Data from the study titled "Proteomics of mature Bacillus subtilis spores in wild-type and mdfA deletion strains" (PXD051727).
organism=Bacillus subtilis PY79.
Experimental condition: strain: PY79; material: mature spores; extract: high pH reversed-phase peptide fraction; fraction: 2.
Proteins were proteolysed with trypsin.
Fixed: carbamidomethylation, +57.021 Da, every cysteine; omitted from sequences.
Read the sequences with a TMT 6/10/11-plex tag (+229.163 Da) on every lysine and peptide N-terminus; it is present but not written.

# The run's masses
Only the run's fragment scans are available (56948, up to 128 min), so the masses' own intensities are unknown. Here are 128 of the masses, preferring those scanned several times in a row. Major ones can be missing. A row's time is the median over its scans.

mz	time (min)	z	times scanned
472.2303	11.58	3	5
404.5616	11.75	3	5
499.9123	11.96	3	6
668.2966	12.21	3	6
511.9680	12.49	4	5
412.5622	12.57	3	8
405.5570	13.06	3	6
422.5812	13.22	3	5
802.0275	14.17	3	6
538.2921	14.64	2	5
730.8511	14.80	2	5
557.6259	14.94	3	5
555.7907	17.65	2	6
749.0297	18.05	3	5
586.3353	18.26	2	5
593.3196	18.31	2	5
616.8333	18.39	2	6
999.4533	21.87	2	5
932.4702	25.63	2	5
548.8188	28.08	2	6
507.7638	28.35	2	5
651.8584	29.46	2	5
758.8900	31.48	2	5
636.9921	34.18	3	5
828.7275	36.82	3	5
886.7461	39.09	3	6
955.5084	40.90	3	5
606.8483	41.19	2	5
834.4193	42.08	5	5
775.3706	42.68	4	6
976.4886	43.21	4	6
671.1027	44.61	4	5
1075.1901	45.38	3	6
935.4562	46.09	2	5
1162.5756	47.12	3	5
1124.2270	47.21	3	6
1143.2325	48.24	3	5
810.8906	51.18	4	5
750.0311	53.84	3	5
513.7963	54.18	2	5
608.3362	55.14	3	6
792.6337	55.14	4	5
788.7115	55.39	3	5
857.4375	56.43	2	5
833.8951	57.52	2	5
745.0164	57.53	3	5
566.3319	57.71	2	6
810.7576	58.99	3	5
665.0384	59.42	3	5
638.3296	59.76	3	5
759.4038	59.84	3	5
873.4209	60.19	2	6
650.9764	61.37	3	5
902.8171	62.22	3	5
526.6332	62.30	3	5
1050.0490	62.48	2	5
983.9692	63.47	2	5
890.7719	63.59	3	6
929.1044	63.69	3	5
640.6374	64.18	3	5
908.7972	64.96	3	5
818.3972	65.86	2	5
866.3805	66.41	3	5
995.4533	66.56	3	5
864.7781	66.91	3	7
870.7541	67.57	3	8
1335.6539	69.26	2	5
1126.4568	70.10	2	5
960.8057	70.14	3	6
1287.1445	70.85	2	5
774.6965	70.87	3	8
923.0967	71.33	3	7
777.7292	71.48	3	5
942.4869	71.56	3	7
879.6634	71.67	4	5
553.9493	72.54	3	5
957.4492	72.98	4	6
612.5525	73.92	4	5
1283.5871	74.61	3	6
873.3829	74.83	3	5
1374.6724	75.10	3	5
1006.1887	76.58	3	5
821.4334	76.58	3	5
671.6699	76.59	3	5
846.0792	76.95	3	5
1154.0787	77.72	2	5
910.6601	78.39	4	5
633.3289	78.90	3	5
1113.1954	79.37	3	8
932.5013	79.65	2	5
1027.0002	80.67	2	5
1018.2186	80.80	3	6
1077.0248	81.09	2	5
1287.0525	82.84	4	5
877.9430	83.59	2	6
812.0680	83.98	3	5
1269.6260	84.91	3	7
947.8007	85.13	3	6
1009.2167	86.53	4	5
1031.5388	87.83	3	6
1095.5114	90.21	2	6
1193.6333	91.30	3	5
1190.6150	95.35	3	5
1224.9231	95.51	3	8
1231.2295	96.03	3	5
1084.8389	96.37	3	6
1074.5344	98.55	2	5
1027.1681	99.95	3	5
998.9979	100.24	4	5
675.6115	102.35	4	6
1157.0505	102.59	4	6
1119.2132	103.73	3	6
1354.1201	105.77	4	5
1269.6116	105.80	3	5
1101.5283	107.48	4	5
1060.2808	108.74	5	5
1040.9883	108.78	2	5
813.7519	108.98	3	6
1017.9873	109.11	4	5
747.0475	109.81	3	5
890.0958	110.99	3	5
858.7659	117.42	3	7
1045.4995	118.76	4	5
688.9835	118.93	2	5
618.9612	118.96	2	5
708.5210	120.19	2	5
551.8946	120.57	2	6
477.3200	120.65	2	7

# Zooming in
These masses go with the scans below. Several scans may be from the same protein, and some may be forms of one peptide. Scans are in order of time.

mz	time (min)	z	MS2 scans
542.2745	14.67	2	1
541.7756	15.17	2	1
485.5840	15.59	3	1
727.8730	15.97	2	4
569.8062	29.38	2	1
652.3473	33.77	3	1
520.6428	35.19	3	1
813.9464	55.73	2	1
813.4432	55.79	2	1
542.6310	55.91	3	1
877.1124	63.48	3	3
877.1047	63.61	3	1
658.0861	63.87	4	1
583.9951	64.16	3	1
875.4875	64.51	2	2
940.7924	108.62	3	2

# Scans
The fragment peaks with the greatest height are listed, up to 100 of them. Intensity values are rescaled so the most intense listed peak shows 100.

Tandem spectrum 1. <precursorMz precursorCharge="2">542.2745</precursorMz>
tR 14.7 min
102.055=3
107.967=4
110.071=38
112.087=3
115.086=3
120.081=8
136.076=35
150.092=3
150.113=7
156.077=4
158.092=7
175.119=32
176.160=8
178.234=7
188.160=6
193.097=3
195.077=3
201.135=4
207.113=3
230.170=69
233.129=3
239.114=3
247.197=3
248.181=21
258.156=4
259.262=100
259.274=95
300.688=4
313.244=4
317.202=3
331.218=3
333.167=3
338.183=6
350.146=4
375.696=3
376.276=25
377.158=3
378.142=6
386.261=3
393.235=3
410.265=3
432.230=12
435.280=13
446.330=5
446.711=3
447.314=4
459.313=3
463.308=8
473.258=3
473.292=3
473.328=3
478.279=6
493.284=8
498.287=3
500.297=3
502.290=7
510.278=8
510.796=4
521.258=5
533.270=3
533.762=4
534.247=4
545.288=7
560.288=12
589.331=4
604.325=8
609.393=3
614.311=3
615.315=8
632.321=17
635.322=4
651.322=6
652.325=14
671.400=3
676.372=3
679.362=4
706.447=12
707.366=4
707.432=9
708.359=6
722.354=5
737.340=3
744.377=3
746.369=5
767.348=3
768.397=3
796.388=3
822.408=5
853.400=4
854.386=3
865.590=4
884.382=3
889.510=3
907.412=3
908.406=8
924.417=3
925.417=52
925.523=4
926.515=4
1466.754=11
Putative IDs:
  SDQFNSR via the M+1 peak (prob. 55%)
From: Penicillin-binding protein 1A/1B (ponA, P39793), if the peptide is right
Ions assigned: 175.119: y1 | 651.322: y5 | 317.202: b1 | 432.230: b2 | 560.288: b3 | 158.092: y1-NH3 | 112.087: immonium R-NH3 | 120.081: immonium F | 230.170: tag ion | 652.325: y5 M+1

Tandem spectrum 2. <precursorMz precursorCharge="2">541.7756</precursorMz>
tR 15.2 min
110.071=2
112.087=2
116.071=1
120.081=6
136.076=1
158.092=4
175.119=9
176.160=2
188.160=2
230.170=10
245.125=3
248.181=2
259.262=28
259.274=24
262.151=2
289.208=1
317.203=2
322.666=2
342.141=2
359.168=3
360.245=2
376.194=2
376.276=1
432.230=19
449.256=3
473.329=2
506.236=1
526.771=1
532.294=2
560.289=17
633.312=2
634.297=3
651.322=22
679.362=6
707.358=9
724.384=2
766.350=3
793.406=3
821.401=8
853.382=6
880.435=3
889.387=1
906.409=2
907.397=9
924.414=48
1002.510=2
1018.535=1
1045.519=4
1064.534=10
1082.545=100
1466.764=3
Putative IDs:
  SDQFNSR (prob. 99%)
From: Penicillin-binding protein 1A/1B (ponA, P39793)
Ions assigned: 175.119: y1 | 262.151: y2 | 376.194: y3 | 651.322: y5 | 766.350: y6 | 317.203: b1 | 432.230: b2 | 560.289: b3 | 707.358: b4 | 821.401: b5 | 158.092: y1-NH3 | 245.125: y2-NH3 | 359.168: y3-NH3 | 506.236: y4-NH3 | 633.312: y5-H2O | 634.297: y5-NH3 | 289.208: a1 | 532.294: a3 | 679.362: a4 | 793.406: a5 | 1082.545: precursor | 112.087: immonium R-NH3 | 120.081: immonium F | 230.170: tag ion

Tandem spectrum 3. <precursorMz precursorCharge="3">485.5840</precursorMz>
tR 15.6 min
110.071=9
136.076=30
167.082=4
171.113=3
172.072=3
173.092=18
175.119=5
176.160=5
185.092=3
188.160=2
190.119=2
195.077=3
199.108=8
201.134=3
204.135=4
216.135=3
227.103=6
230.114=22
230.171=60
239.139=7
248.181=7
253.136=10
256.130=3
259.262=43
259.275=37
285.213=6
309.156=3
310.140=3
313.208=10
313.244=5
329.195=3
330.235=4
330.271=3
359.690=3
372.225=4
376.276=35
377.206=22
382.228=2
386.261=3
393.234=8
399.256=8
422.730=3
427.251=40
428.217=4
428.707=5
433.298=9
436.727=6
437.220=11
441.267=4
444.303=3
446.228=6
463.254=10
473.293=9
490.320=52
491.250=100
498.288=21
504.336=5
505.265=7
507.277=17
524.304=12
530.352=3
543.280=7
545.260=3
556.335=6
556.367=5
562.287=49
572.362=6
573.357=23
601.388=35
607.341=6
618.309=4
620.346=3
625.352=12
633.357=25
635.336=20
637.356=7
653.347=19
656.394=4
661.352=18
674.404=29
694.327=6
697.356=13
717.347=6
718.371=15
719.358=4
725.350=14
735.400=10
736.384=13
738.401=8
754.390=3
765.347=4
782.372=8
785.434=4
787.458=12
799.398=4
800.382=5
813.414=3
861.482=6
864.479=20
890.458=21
Putative IDs:
  M[+15.9949]NPETM[+15.9949]NK (prob. 99%)
From: Uncharacterized protein YwnC (ywnC, P71038)
Ions assigned: 376.276: y1 | 490.320: y2 | 637.356: y3 | 738.401: y4 | 377.206: b1 | 491.250: b2 | 717.347: b4 | 473.293: y2-NH3 | 573.357: y3-CH4SO | 674.404: y4-CH4SO | 427.251: b2-CH4SO | 524.304: b3-CH4SO | 653.347: b4-CH4SO | 754.390: b5-CH4SO | 800.382: b5-H2O | 463.254: a2 | 230.171: tag ion

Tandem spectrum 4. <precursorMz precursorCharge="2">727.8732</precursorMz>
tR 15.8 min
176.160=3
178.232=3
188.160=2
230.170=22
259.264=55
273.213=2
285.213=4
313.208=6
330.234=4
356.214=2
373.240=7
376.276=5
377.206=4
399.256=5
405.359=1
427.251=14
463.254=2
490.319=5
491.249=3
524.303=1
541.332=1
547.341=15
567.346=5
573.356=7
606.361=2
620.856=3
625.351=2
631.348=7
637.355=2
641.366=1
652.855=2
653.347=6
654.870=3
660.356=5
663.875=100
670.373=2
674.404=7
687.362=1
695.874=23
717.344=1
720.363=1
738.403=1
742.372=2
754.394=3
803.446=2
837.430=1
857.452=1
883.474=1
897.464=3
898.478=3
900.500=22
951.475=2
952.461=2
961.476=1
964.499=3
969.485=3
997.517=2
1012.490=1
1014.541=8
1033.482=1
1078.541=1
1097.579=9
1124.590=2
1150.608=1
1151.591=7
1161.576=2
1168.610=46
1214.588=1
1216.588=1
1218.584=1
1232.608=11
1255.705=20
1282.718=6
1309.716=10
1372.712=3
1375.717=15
Same neutral mass as scan 3, in a different charge state and at about the same time. Recurring here: scan 3's b1, b2, b4, y1, y2, y3 and y4.
Putative IDs:
  M[+15.9949]NPETM[+15.9949]NK (prob. 90%)
From: Uncharacterized protein YwnC (ywnC, P71038)
Ions assigned: 376.276: y1 | 490.319: y2 | 637.355: y3 | 738.403: y4 | 964.499: y6 | 1078.541: y7 | 377.206: b1 | 491.249: b2 | 717.344: b4 | 573.356: y3-CH4SO | 674.404: y4-CH4SO | 803.446: y5-CH4SO | 900.500: y6-CH4SO | 1014.541: y7-CH4SO | 427.251: b2-CH4SO | 524.303: b3-CH4SO | 653.347: b4-CH4SO | 754.394: b5-CH4SO | 463.254: a2 | 695.874: precursor-CH4SO++ | 230.170: tag ion

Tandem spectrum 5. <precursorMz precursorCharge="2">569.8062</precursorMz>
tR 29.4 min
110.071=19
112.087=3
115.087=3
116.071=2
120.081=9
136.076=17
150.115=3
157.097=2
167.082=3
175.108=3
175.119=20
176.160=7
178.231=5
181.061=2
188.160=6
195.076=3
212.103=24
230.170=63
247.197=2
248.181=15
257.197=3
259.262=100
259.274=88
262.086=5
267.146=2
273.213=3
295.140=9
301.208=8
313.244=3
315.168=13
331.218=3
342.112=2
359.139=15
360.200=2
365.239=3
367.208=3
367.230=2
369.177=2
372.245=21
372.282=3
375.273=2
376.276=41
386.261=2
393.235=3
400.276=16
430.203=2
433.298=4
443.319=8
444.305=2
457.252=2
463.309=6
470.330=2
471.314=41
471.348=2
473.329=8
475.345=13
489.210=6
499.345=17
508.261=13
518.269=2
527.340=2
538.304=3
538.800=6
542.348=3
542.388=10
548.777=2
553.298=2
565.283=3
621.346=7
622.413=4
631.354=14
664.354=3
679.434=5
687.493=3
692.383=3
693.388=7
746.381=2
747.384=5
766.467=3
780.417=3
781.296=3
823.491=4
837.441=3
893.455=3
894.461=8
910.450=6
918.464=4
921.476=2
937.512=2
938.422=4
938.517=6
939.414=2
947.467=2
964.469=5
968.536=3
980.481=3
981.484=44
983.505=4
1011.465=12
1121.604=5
Putative IDs:
  YN[+0.9840]IASGGAR (prob. 90%)
From: Penicillin-binding protein 1A/1B (ponA, P39793)
Ions assigned: 175.119: y1 | 360.200: y4 | 518.269: y6 | 631.354: y7 | 746.381: y8 | 393.235: b1 | 508.261: b2 | 621.346: b3 | 692.383: b4 | 893.455: b7 | 430.203: y5-NH3 | 947.467: b8-NH3 | 365.239: a1 | 112.087: immonium R-NH3 | 136.076: immonium Y | 230.170: tag ion

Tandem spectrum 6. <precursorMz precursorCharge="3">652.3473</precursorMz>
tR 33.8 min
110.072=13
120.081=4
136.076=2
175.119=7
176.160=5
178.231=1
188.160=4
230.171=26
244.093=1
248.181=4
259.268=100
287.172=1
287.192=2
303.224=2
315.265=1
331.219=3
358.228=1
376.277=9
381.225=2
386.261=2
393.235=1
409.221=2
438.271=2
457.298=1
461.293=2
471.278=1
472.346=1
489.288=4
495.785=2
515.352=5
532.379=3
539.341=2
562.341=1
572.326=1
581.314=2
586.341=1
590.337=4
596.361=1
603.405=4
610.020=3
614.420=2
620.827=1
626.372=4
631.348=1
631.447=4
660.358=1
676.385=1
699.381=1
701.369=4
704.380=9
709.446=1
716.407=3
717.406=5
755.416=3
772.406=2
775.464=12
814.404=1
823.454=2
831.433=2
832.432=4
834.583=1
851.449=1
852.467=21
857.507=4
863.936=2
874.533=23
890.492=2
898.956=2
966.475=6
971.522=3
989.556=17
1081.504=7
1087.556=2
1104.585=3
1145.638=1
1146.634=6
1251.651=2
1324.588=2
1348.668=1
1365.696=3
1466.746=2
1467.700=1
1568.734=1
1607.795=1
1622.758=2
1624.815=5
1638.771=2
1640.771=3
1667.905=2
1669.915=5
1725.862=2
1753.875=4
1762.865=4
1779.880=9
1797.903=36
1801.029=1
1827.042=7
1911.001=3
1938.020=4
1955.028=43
Putative IDs:
  TGTTNFDDNEVKR (prob. 99%)
From: Penicillin-binding protein 1A/1B (ponA, P39793)
Ions assigned: 175.119: y1 | 532.379: y2 | 631.447: y3 | 874.533: y5 | 989.556: y6 | 1104.585: y7 | 1251.651: y8 | 1365.696: y9 | 1466.746: y10 | 1624.815: y12 | 331.219: b1 | 489.288: b3 | 590.337: b4 | 704.380: b5 | 851.449: b6 | 966.475: b7 | 1081.504: b8 | 1324.588: b10 | 515.352: y2-NH3 | 614.420: y3-NH3 | 857.507: y5-NH3 | 1087.556: y7-NH3 | 1348.668: y9-NH3 | 1607.795: y12-NH3 | 471.278: b3-H2O | 572.326: b4-H2O | 303.224: a1 | 461.293: a3 | 562.341: a4 | 676.385: a5 | 823.454: a6 | 1955.028: precursor | 120.081: immonium F | 230.171: tag ion

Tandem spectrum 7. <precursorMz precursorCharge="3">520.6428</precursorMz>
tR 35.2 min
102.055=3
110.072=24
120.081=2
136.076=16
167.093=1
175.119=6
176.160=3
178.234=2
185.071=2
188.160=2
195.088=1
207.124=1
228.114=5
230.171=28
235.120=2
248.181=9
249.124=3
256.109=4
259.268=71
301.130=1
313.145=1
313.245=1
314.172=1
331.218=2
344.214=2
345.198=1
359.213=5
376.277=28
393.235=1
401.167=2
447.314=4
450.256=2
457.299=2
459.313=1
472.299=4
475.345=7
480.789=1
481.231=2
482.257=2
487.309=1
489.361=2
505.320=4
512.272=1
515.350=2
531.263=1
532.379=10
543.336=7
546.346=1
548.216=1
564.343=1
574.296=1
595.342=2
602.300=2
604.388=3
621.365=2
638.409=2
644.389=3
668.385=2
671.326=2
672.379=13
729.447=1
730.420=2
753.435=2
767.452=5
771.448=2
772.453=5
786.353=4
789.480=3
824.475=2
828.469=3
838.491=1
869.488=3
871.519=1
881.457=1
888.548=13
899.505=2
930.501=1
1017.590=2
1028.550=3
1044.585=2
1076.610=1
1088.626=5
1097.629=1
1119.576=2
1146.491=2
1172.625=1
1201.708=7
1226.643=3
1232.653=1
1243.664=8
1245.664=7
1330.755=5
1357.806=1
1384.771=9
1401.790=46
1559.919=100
Putative IDs:
  EIAEVGAEKR (prob. 99%)
From: Penicillin-binding protein 1A/1B (ponA, P39793)
Ions assigned: 175.119: y1 | 532.379: y2 | 789.480: y5 | 888.548: y6 | 1017.590: y7 | 1088.626: y8 | 1201.708: y9 | 359.213: b1 | 472.299: b2 | 543.336: b3 | 672.379: b4 | 771.448: b5 | 828.469: b6 | 899.505: b7 | 1028.550: b8 | 515.350: y2-NH3 | 644.389: y3-NH3 | 772.453: y5-NH3 | 871.519: y6-NH3 | 753.435: b5-H2O | 1559.919: precursor | 102.055: immonium E | 230.171: tag ion

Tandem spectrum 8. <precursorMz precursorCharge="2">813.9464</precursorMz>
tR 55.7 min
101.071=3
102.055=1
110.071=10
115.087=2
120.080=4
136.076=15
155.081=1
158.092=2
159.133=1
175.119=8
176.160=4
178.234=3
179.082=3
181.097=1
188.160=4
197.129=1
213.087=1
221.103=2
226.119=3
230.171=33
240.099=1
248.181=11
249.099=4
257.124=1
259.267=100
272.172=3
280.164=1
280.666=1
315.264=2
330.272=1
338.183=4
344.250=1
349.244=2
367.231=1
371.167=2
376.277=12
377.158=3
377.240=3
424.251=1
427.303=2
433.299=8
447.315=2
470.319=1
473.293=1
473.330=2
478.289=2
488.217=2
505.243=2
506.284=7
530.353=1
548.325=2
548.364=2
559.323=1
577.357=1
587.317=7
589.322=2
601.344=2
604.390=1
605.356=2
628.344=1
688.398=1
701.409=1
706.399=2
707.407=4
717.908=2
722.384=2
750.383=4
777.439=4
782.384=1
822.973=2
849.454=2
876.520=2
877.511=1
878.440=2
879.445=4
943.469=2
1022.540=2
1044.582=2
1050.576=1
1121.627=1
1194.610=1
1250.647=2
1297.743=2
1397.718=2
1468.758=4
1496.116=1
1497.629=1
Putative IDs:
  FEVTAVSDDGK via the M+1 peak (prob. 99%)
From: Penicillin-binding protein 1A/1B (ponA, P39793)
Ions assigned: 376.277: y1 | 433.299: y2 | 548.325: y3 | 750.383: y5 | 849.454: y6 | 377.240: b1 | 506.284: b2 | 605.356: b3 | 706.399: b4 | 777.439: b5 | 349.244: a1 | 478.289: a2 | 577.357: a3 | 102.055: immonium E | 120.080: immonium F | 230.171: tag ion | 707.407: b4 M+1

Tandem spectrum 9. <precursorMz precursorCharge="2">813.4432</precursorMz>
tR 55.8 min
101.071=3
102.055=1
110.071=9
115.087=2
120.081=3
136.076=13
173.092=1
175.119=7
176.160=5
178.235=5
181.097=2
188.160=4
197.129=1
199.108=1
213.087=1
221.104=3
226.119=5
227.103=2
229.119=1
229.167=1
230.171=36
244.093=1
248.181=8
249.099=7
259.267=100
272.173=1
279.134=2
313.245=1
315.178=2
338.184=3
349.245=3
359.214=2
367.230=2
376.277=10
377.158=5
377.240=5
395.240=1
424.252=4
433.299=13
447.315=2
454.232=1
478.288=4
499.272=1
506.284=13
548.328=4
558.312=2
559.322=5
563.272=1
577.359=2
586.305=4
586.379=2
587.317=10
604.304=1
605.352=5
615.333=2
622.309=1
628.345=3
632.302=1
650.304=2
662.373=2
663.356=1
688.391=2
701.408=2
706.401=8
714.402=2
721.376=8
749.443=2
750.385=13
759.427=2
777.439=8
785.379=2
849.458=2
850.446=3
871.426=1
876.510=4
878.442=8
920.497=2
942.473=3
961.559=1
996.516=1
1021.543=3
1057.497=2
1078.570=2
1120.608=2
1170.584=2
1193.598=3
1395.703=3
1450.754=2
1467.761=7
Putative IDs:
  FEVTAVSDDGK (prob. 99%)
From: Penicillin-binding protein 1A/1B (ponA, P39793)
Ions assigned: 376.277: y1 | 433.299: y2 | 548.328: y3 | 663.356: y4 | 750.385: y5 | 849.458: y6 | 920.497: y7 | 1021.543: y8 | 1120.608: y9 | 377.240: b1 | 506.284: b2 | 605.352: b3 | 706.401: b4 | 777.439: b5 | 876.510: b6 | 1078.570: b8 | 1193.598: b9 | 688.391: b4-H2O | 759.427: b5-H2O | 349.245: a1 | 478.288: a2 | 577.359: a3 | 749.443: a5 | 102.055: immonium E | 120.081: immonium F | 230.171: tag ion

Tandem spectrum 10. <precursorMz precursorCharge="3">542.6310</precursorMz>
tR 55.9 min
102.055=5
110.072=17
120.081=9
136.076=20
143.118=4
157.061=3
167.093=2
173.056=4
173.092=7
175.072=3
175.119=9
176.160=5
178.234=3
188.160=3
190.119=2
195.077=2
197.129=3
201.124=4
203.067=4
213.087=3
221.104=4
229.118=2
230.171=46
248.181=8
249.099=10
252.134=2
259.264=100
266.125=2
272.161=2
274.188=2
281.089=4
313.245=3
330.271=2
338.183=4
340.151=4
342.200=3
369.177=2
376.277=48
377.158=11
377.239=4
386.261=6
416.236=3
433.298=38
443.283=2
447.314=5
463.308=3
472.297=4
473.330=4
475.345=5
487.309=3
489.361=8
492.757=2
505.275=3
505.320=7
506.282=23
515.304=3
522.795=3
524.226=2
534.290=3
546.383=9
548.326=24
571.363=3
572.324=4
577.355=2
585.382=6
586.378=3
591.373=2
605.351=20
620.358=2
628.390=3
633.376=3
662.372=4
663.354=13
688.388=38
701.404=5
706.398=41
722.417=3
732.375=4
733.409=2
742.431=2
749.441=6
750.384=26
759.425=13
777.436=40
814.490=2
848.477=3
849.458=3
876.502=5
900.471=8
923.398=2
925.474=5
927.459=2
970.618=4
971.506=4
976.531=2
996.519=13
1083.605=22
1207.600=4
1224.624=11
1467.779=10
Same neutral mass as scan 9, at another charge and at about the same time. Recurring here: scan 9's b5, b6, y1, y2, y3, y4, y5 and y6.
Putative IDs:
  FEVTAVSDDGK (prob. 99%)
From: Penicillin-binding protein 1A/1B (ponA, P39793)
Ions assigned: 376.277: y1 | 433.298: y2 | 548.326: y3 | 663.354: y4 | 750.384: y5 | 849.458: y6 | 377.239: b1 | 506.282: b2 | 605.351: b3 | 706.398: b4 | 777.436: b5 | 876.502: b6 | 732.375: y5-H2O | 688.388: b4-H2O | 759.425: b5-H2O | 577.355: a3 | 749.441: a5 | 272.161: int. VTA | 102.055: immonium E | 120.081: immonium F | 230.171: tag ion

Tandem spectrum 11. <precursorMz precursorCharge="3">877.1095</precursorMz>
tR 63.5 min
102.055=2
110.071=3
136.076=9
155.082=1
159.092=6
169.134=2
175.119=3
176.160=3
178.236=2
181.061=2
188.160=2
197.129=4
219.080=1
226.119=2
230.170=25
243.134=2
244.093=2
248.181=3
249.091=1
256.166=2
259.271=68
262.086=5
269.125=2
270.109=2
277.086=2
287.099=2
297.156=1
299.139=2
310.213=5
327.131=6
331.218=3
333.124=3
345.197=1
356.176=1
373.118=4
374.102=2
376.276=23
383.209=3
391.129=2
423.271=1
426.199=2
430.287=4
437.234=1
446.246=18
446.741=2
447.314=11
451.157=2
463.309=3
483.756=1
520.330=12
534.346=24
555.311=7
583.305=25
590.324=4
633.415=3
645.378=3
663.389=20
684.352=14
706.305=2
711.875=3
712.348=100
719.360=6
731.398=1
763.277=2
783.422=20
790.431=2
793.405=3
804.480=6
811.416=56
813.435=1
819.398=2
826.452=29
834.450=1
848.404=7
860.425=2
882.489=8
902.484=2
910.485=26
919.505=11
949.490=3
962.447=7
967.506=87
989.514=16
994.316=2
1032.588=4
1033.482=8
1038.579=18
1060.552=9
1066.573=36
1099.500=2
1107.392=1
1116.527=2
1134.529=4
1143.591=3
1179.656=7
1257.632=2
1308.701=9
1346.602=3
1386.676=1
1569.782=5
Putative IDs:
  TDHEVVGVIENM[+15.9949]AYYESAK (prob. 99%)
From: Iron-sulfur cluster carrier protein (salA, P50863)
Ions assigned: 376.276: y1 | 447.314: y2 | 534.346: y3 | 663.389: y4 | 826.452: y5 | 989.514: y6 | 1060.552: y7 | 860.425: y13++ | 331.218: b1 | 446.246: b2 | 583.305: b3 | 712.348: b4 | 811.416: b5 | 910.485: b6 | 967.506: b7 | 1066.573: b8 | 1179.656: b9 | 1308.701: b10 | 711.875: b11++ | 1569.782: b12 | 430.287: y2-NH3 | 645.378: y4-H2O | 1143.591: y8-CH4SO | 1257.632: y9-CH4SO | 1386.676: y10-CH4SO | 793.405: b5-H2O | 446.741: b6-H2O++ | 949.490: b7-H2O | 555.311: a3 | 684.352: a4 | 783.422: a5 | 882.489: a6 | 1038.579: a8 | 219.080: int. M[+15.9949]A | 243.134: int. IE | 244.093: int. EN | 256.166: int. VVG | 262.086: int. NM[+15.9949] | 333.124: int. NM[+15.9949]A | 373.118: int. ENM[+15.9949]-H2O | 391.129: int. ENM[+15.9949] | 102.055: immonium E | 110.071: immonium H | 136.076: immonium Y | 230.170: tag ion

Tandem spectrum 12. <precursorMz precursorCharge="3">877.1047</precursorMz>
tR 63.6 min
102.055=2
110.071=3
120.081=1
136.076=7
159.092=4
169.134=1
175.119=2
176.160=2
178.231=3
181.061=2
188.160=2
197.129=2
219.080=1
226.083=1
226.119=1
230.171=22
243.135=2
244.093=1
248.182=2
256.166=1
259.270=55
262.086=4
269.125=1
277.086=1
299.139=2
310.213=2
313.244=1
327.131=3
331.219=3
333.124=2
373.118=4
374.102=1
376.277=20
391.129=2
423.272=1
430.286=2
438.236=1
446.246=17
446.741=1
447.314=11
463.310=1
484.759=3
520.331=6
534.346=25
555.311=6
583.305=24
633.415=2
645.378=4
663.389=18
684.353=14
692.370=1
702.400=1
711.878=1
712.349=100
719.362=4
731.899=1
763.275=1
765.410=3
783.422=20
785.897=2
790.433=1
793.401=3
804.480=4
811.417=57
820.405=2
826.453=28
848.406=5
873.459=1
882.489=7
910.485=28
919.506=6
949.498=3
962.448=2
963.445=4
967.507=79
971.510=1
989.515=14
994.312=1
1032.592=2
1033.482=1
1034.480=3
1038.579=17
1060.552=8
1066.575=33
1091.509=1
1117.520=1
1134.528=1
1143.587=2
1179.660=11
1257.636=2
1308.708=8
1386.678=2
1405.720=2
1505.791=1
Same precursor as scan 11 and at about the same time. Recurring here: that scan's b11++, y1, y2, y3, y4, y5, y6 and y7.
Putative IDs:
  TDHEVVGVIENM[+15.9949]AYYESAK (prob. 90%)
From: Iron-sulfur cluster carrier protein (salA, P50863)
Ions assigned: 376.277: y1 | 447.314: y2 | 534.346: y3 | 663.389: y4 | 826.453: y5 | 989.515: y6 | 1060.552: y7 | 331.219: b1 | 446.246: b2 | 583.305: b3 | 712.349: b4 | 811.417: b5 | 910.485: b6 | 967.507: b7 | 1066.575: b8 | 1179.660: b9 | 1308.708: b10 | 711.878: b11++ | 430.286: y2-NH3 | 645.378: y4-H2O | 971.510: y6-H2O | 1143.587: y8-CH4SO | 1257.636: y9-CH4SO | 1386.678: y10-CH4SO | 793.401: b5-H2O | 446.741: b6-H2O++ | 949.498: b7-H2O | 1405.720: b11-NH3 | 1505.791: b12-CH4SO | 555.311: a3 | 684.353: a4 | 783.422: a5 | 882.489: a6 | 1038.579: a8 | 219.080: int. M[+15.9949]A | 226.083: int. EN-H2O | 243.135: int. IE | 244.093: int. EN | 256.166: int. VVG | 262.086: int. NM[+15.9949] | 333.124: int. NM[+15.9949]A | 373.118: int. ENM[+15.9949]-H2O | 391.129: int. ENM[+15.9949] | 102.055: immonium E | 110.071: immonium H | 136.076: immonium Y | 230.171: tag ion

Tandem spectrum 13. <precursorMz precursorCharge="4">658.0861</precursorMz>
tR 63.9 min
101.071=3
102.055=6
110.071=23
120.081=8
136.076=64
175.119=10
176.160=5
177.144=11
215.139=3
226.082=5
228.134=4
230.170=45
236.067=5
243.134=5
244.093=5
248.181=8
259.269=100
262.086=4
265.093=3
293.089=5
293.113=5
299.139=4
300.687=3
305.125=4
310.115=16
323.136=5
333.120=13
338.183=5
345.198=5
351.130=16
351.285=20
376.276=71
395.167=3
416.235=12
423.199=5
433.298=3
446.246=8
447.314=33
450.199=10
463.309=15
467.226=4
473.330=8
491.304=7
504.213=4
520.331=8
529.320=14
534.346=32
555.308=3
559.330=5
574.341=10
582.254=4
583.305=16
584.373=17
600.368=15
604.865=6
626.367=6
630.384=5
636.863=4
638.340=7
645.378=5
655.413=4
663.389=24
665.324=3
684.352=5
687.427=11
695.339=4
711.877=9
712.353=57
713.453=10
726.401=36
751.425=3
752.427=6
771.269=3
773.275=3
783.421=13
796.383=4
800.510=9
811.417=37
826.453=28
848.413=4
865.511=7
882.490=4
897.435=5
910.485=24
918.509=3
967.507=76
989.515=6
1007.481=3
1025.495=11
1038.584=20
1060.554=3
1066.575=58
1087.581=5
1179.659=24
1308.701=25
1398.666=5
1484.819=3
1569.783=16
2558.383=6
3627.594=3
The same neutral mass as scan 11, in a different charge state and at about the same time. Shared peaks include scan 11's b12, y1, y2, y3, y4, y5, y6 and y7.
Putative IDs:
  TDHEVVGVIENM[+15.9949]AYYESAK (prob. 99%)
From: Iron-sulfur cluster carrier protein (salA, P50863)
Ions assigned: 376.276: y1 | 447.314: y2 | 534.346: y3 | 663.389: y4 | 826.453: y5 | 989.515: y6 | 1060.554: y7 | 446.246: b2 | 583.305: b3 | 712.353: b4 | 811.417: b5 | 910.485: b6 | 967.507: b7 | 1066.575: b8 | 1179.659: b9 | 1308.701: b10 | 711.877: b11++ | 1569.783: b12 | 645.378: y4-H2O | 555.308: a3 | 684.352: a4 | 783.421: a5 | 882.490: a6 | 1038.584: a8 | 215.139: int. IE-CO | 226.082: int. EN-H2O | 243.134: int. IE | 244.093: int. EN | 262.086: int. NM[+15.9949] | 293.113: int. YE | 504.213: int. IENM[+15.9949] | 102.055: immonium E | 110.071: immonium H | 136.076: immonium Y | 230.170: tag ion

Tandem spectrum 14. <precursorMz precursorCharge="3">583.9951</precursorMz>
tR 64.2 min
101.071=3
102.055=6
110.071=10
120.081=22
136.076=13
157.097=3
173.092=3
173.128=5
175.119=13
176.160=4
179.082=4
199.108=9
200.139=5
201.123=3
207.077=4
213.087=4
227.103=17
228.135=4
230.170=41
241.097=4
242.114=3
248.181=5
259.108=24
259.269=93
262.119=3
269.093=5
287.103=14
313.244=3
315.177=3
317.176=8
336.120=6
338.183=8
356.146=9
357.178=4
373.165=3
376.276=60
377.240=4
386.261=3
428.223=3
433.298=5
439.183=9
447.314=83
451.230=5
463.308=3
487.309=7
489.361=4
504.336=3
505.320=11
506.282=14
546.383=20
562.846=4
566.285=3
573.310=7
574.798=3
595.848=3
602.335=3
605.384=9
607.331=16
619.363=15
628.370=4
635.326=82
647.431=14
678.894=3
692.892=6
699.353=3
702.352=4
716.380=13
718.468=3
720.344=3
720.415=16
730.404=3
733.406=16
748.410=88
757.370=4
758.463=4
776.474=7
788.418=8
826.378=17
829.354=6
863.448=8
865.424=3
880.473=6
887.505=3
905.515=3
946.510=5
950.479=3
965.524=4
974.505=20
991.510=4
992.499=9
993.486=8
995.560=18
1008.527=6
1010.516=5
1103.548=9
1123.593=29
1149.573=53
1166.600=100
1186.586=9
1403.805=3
Putative IDs:
  FEELPEETVAK (prob. 99%)
From: Iron-sulfur cluster carrier protein (salA, P50863)
Ions assigned: 376.276: y1 | 447.314: y2 | 546.383: y3 | 647.431: y4 | 776.474: y5 | 905.515: y6 | 377.240: b1 | 506.282: b2 | 635.326: b3 | 748.410: b4 | 974.505: b6 | 1103.548: b7 | 758.463: y5-H2O | 887.505: y6-H2O | 730.404: b4-H2O | 1186.586: b8-H2O | 607.331: a3 | 720.415: a4 | 946.510: a6 | 356.146: int. PEE | 102.055: immonium E | 120.081: immonium F | 230.170: tag ion

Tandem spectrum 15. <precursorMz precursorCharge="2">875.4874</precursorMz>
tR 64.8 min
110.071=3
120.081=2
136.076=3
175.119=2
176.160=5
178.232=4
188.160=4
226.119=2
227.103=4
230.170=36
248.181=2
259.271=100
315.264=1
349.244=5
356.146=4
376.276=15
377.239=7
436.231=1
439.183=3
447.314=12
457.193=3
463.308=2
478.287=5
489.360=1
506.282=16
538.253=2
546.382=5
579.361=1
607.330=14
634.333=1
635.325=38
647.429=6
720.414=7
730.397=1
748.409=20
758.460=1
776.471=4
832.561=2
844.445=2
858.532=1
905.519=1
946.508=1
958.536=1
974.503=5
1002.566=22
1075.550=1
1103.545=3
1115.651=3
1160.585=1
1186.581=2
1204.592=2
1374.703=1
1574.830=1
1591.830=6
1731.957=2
Same neutral mass as scan 14, in a different charge state. The peaks in common include that scan's b6, b7, y1, y2, y3, y4, y5 and y6.
Putative IDs:
  FEELPEETVAK (prob. 99%)
From: Iron-sulfur cluster carrier protein (salA, P50863)
Ions assigned: 376.276: y1 | 447.314: y2 | 546.382: y3 | 647.429: y4 | 776.471: y5 | 905.519: y6 | 1002.566: y7 | 1115.651: y8 | 377.239: b1 | 506.282: b2 | 635.325: b3 | 748.409: b4 | 974.503: b6 | 1103.545: b7 | 1204.592: b8 | 1374.703: b10 | 758.460: y5-H2O | 730.397: b4-H2O | 1186.581: b8-H2O | 349.244: a1 | 478.287: a2 | 607.330: a3 | 720.414: a4 | 946.508: a6 | 1075.550: a7 | 227.103: int. PE | 356.146: int. PEE | 457.193: int. PEET | 120.081: immonium F | 230.170: tag ion

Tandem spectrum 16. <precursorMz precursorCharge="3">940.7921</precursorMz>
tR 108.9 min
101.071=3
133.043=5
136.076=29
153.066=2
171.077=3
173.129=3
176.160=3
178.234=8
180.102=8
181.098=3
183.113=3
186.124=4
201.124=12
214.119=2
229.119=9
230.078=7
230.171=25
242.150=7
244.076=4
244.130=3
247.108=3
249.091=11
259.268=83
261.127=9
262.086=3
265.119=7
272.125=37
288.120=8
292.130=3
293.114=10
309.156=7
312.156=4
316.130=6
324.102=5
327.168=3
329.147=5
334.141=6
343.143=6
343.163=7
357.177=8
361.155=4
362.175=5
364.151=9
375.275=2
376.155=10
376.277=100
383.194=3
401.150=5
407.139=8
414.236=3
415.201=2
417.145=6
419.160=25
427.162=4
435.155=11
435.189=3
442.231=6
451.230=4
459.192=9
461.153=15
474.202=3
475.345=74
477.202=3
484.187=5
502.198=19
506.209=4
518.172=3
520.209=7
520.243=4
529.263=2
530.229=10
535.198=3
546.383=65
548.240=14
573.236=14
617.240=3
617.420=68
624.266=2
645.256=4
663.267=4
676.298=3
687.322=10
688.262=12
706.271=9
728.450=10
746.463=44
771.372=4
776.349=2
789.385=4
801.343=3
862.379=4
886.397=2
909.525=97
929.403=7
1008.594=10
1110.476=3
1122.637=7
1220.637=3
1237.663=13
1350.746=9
Putative IDs: no confident match

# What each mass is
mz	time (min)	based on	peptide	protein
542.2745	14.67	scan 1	SDQFNSR via the M+1 peak (uncertain)	ponA, if the peptide is right
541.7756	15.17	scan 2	SDQFNSR	ponA
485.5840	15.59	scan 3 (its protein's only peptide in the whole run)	M[+15.9949]NPETM[+15.9949]NK	ywnC (rests on one peptide)
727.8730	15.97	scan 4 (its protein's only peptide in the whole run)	M[+15.9949]NPETM[+15.9949]NK	ywnC (rests on one peptide)
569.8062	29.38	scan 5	YN[+0.9840]IASGGAR	ponA
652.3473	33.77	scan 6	TGTTNFDDNEVKR	ponA
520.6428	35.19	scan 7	EIAEVGAEKR	ponA
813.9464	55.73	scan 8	FEVTAVSDDGK via the M+1 peak	ponA
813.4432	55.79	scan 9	FEVTAVSDDGK	ponA
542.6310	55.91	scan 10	FEVTAVSDDGK	ponA
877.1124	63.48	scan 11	TDHEVVGVIENM[+15.9949]AYYESAK	salA
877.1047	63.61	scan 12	TDHEVVGVIENM[+15.9949]AYYESAK	salA
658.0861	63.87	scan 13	TDHEVVGVIENM[+15.9949]AYYESAK	salA
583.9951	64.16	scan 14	FEELPEETVAK	salA
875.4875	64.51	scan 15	FEELPEETVAK	salA
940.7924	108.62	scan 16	no label	-

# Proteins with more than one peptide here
- Scans 2, 5, 6, 7, 8, 9 and 10: 5 peptides of Penicillin-binding protein 1A/1B (ponA, P39793). These scans cover residues 2-8, 86-95, 574-595 and 770-780 of its 914 residues. Scan 1 may belong here too.
- Scans 11, 12, 13, 14 and 15: 2 peptides of Iron-sulfur cluster carrier protein (salA, P50863). These scans cover residues 78-88 and 264-282 of its 352 residues.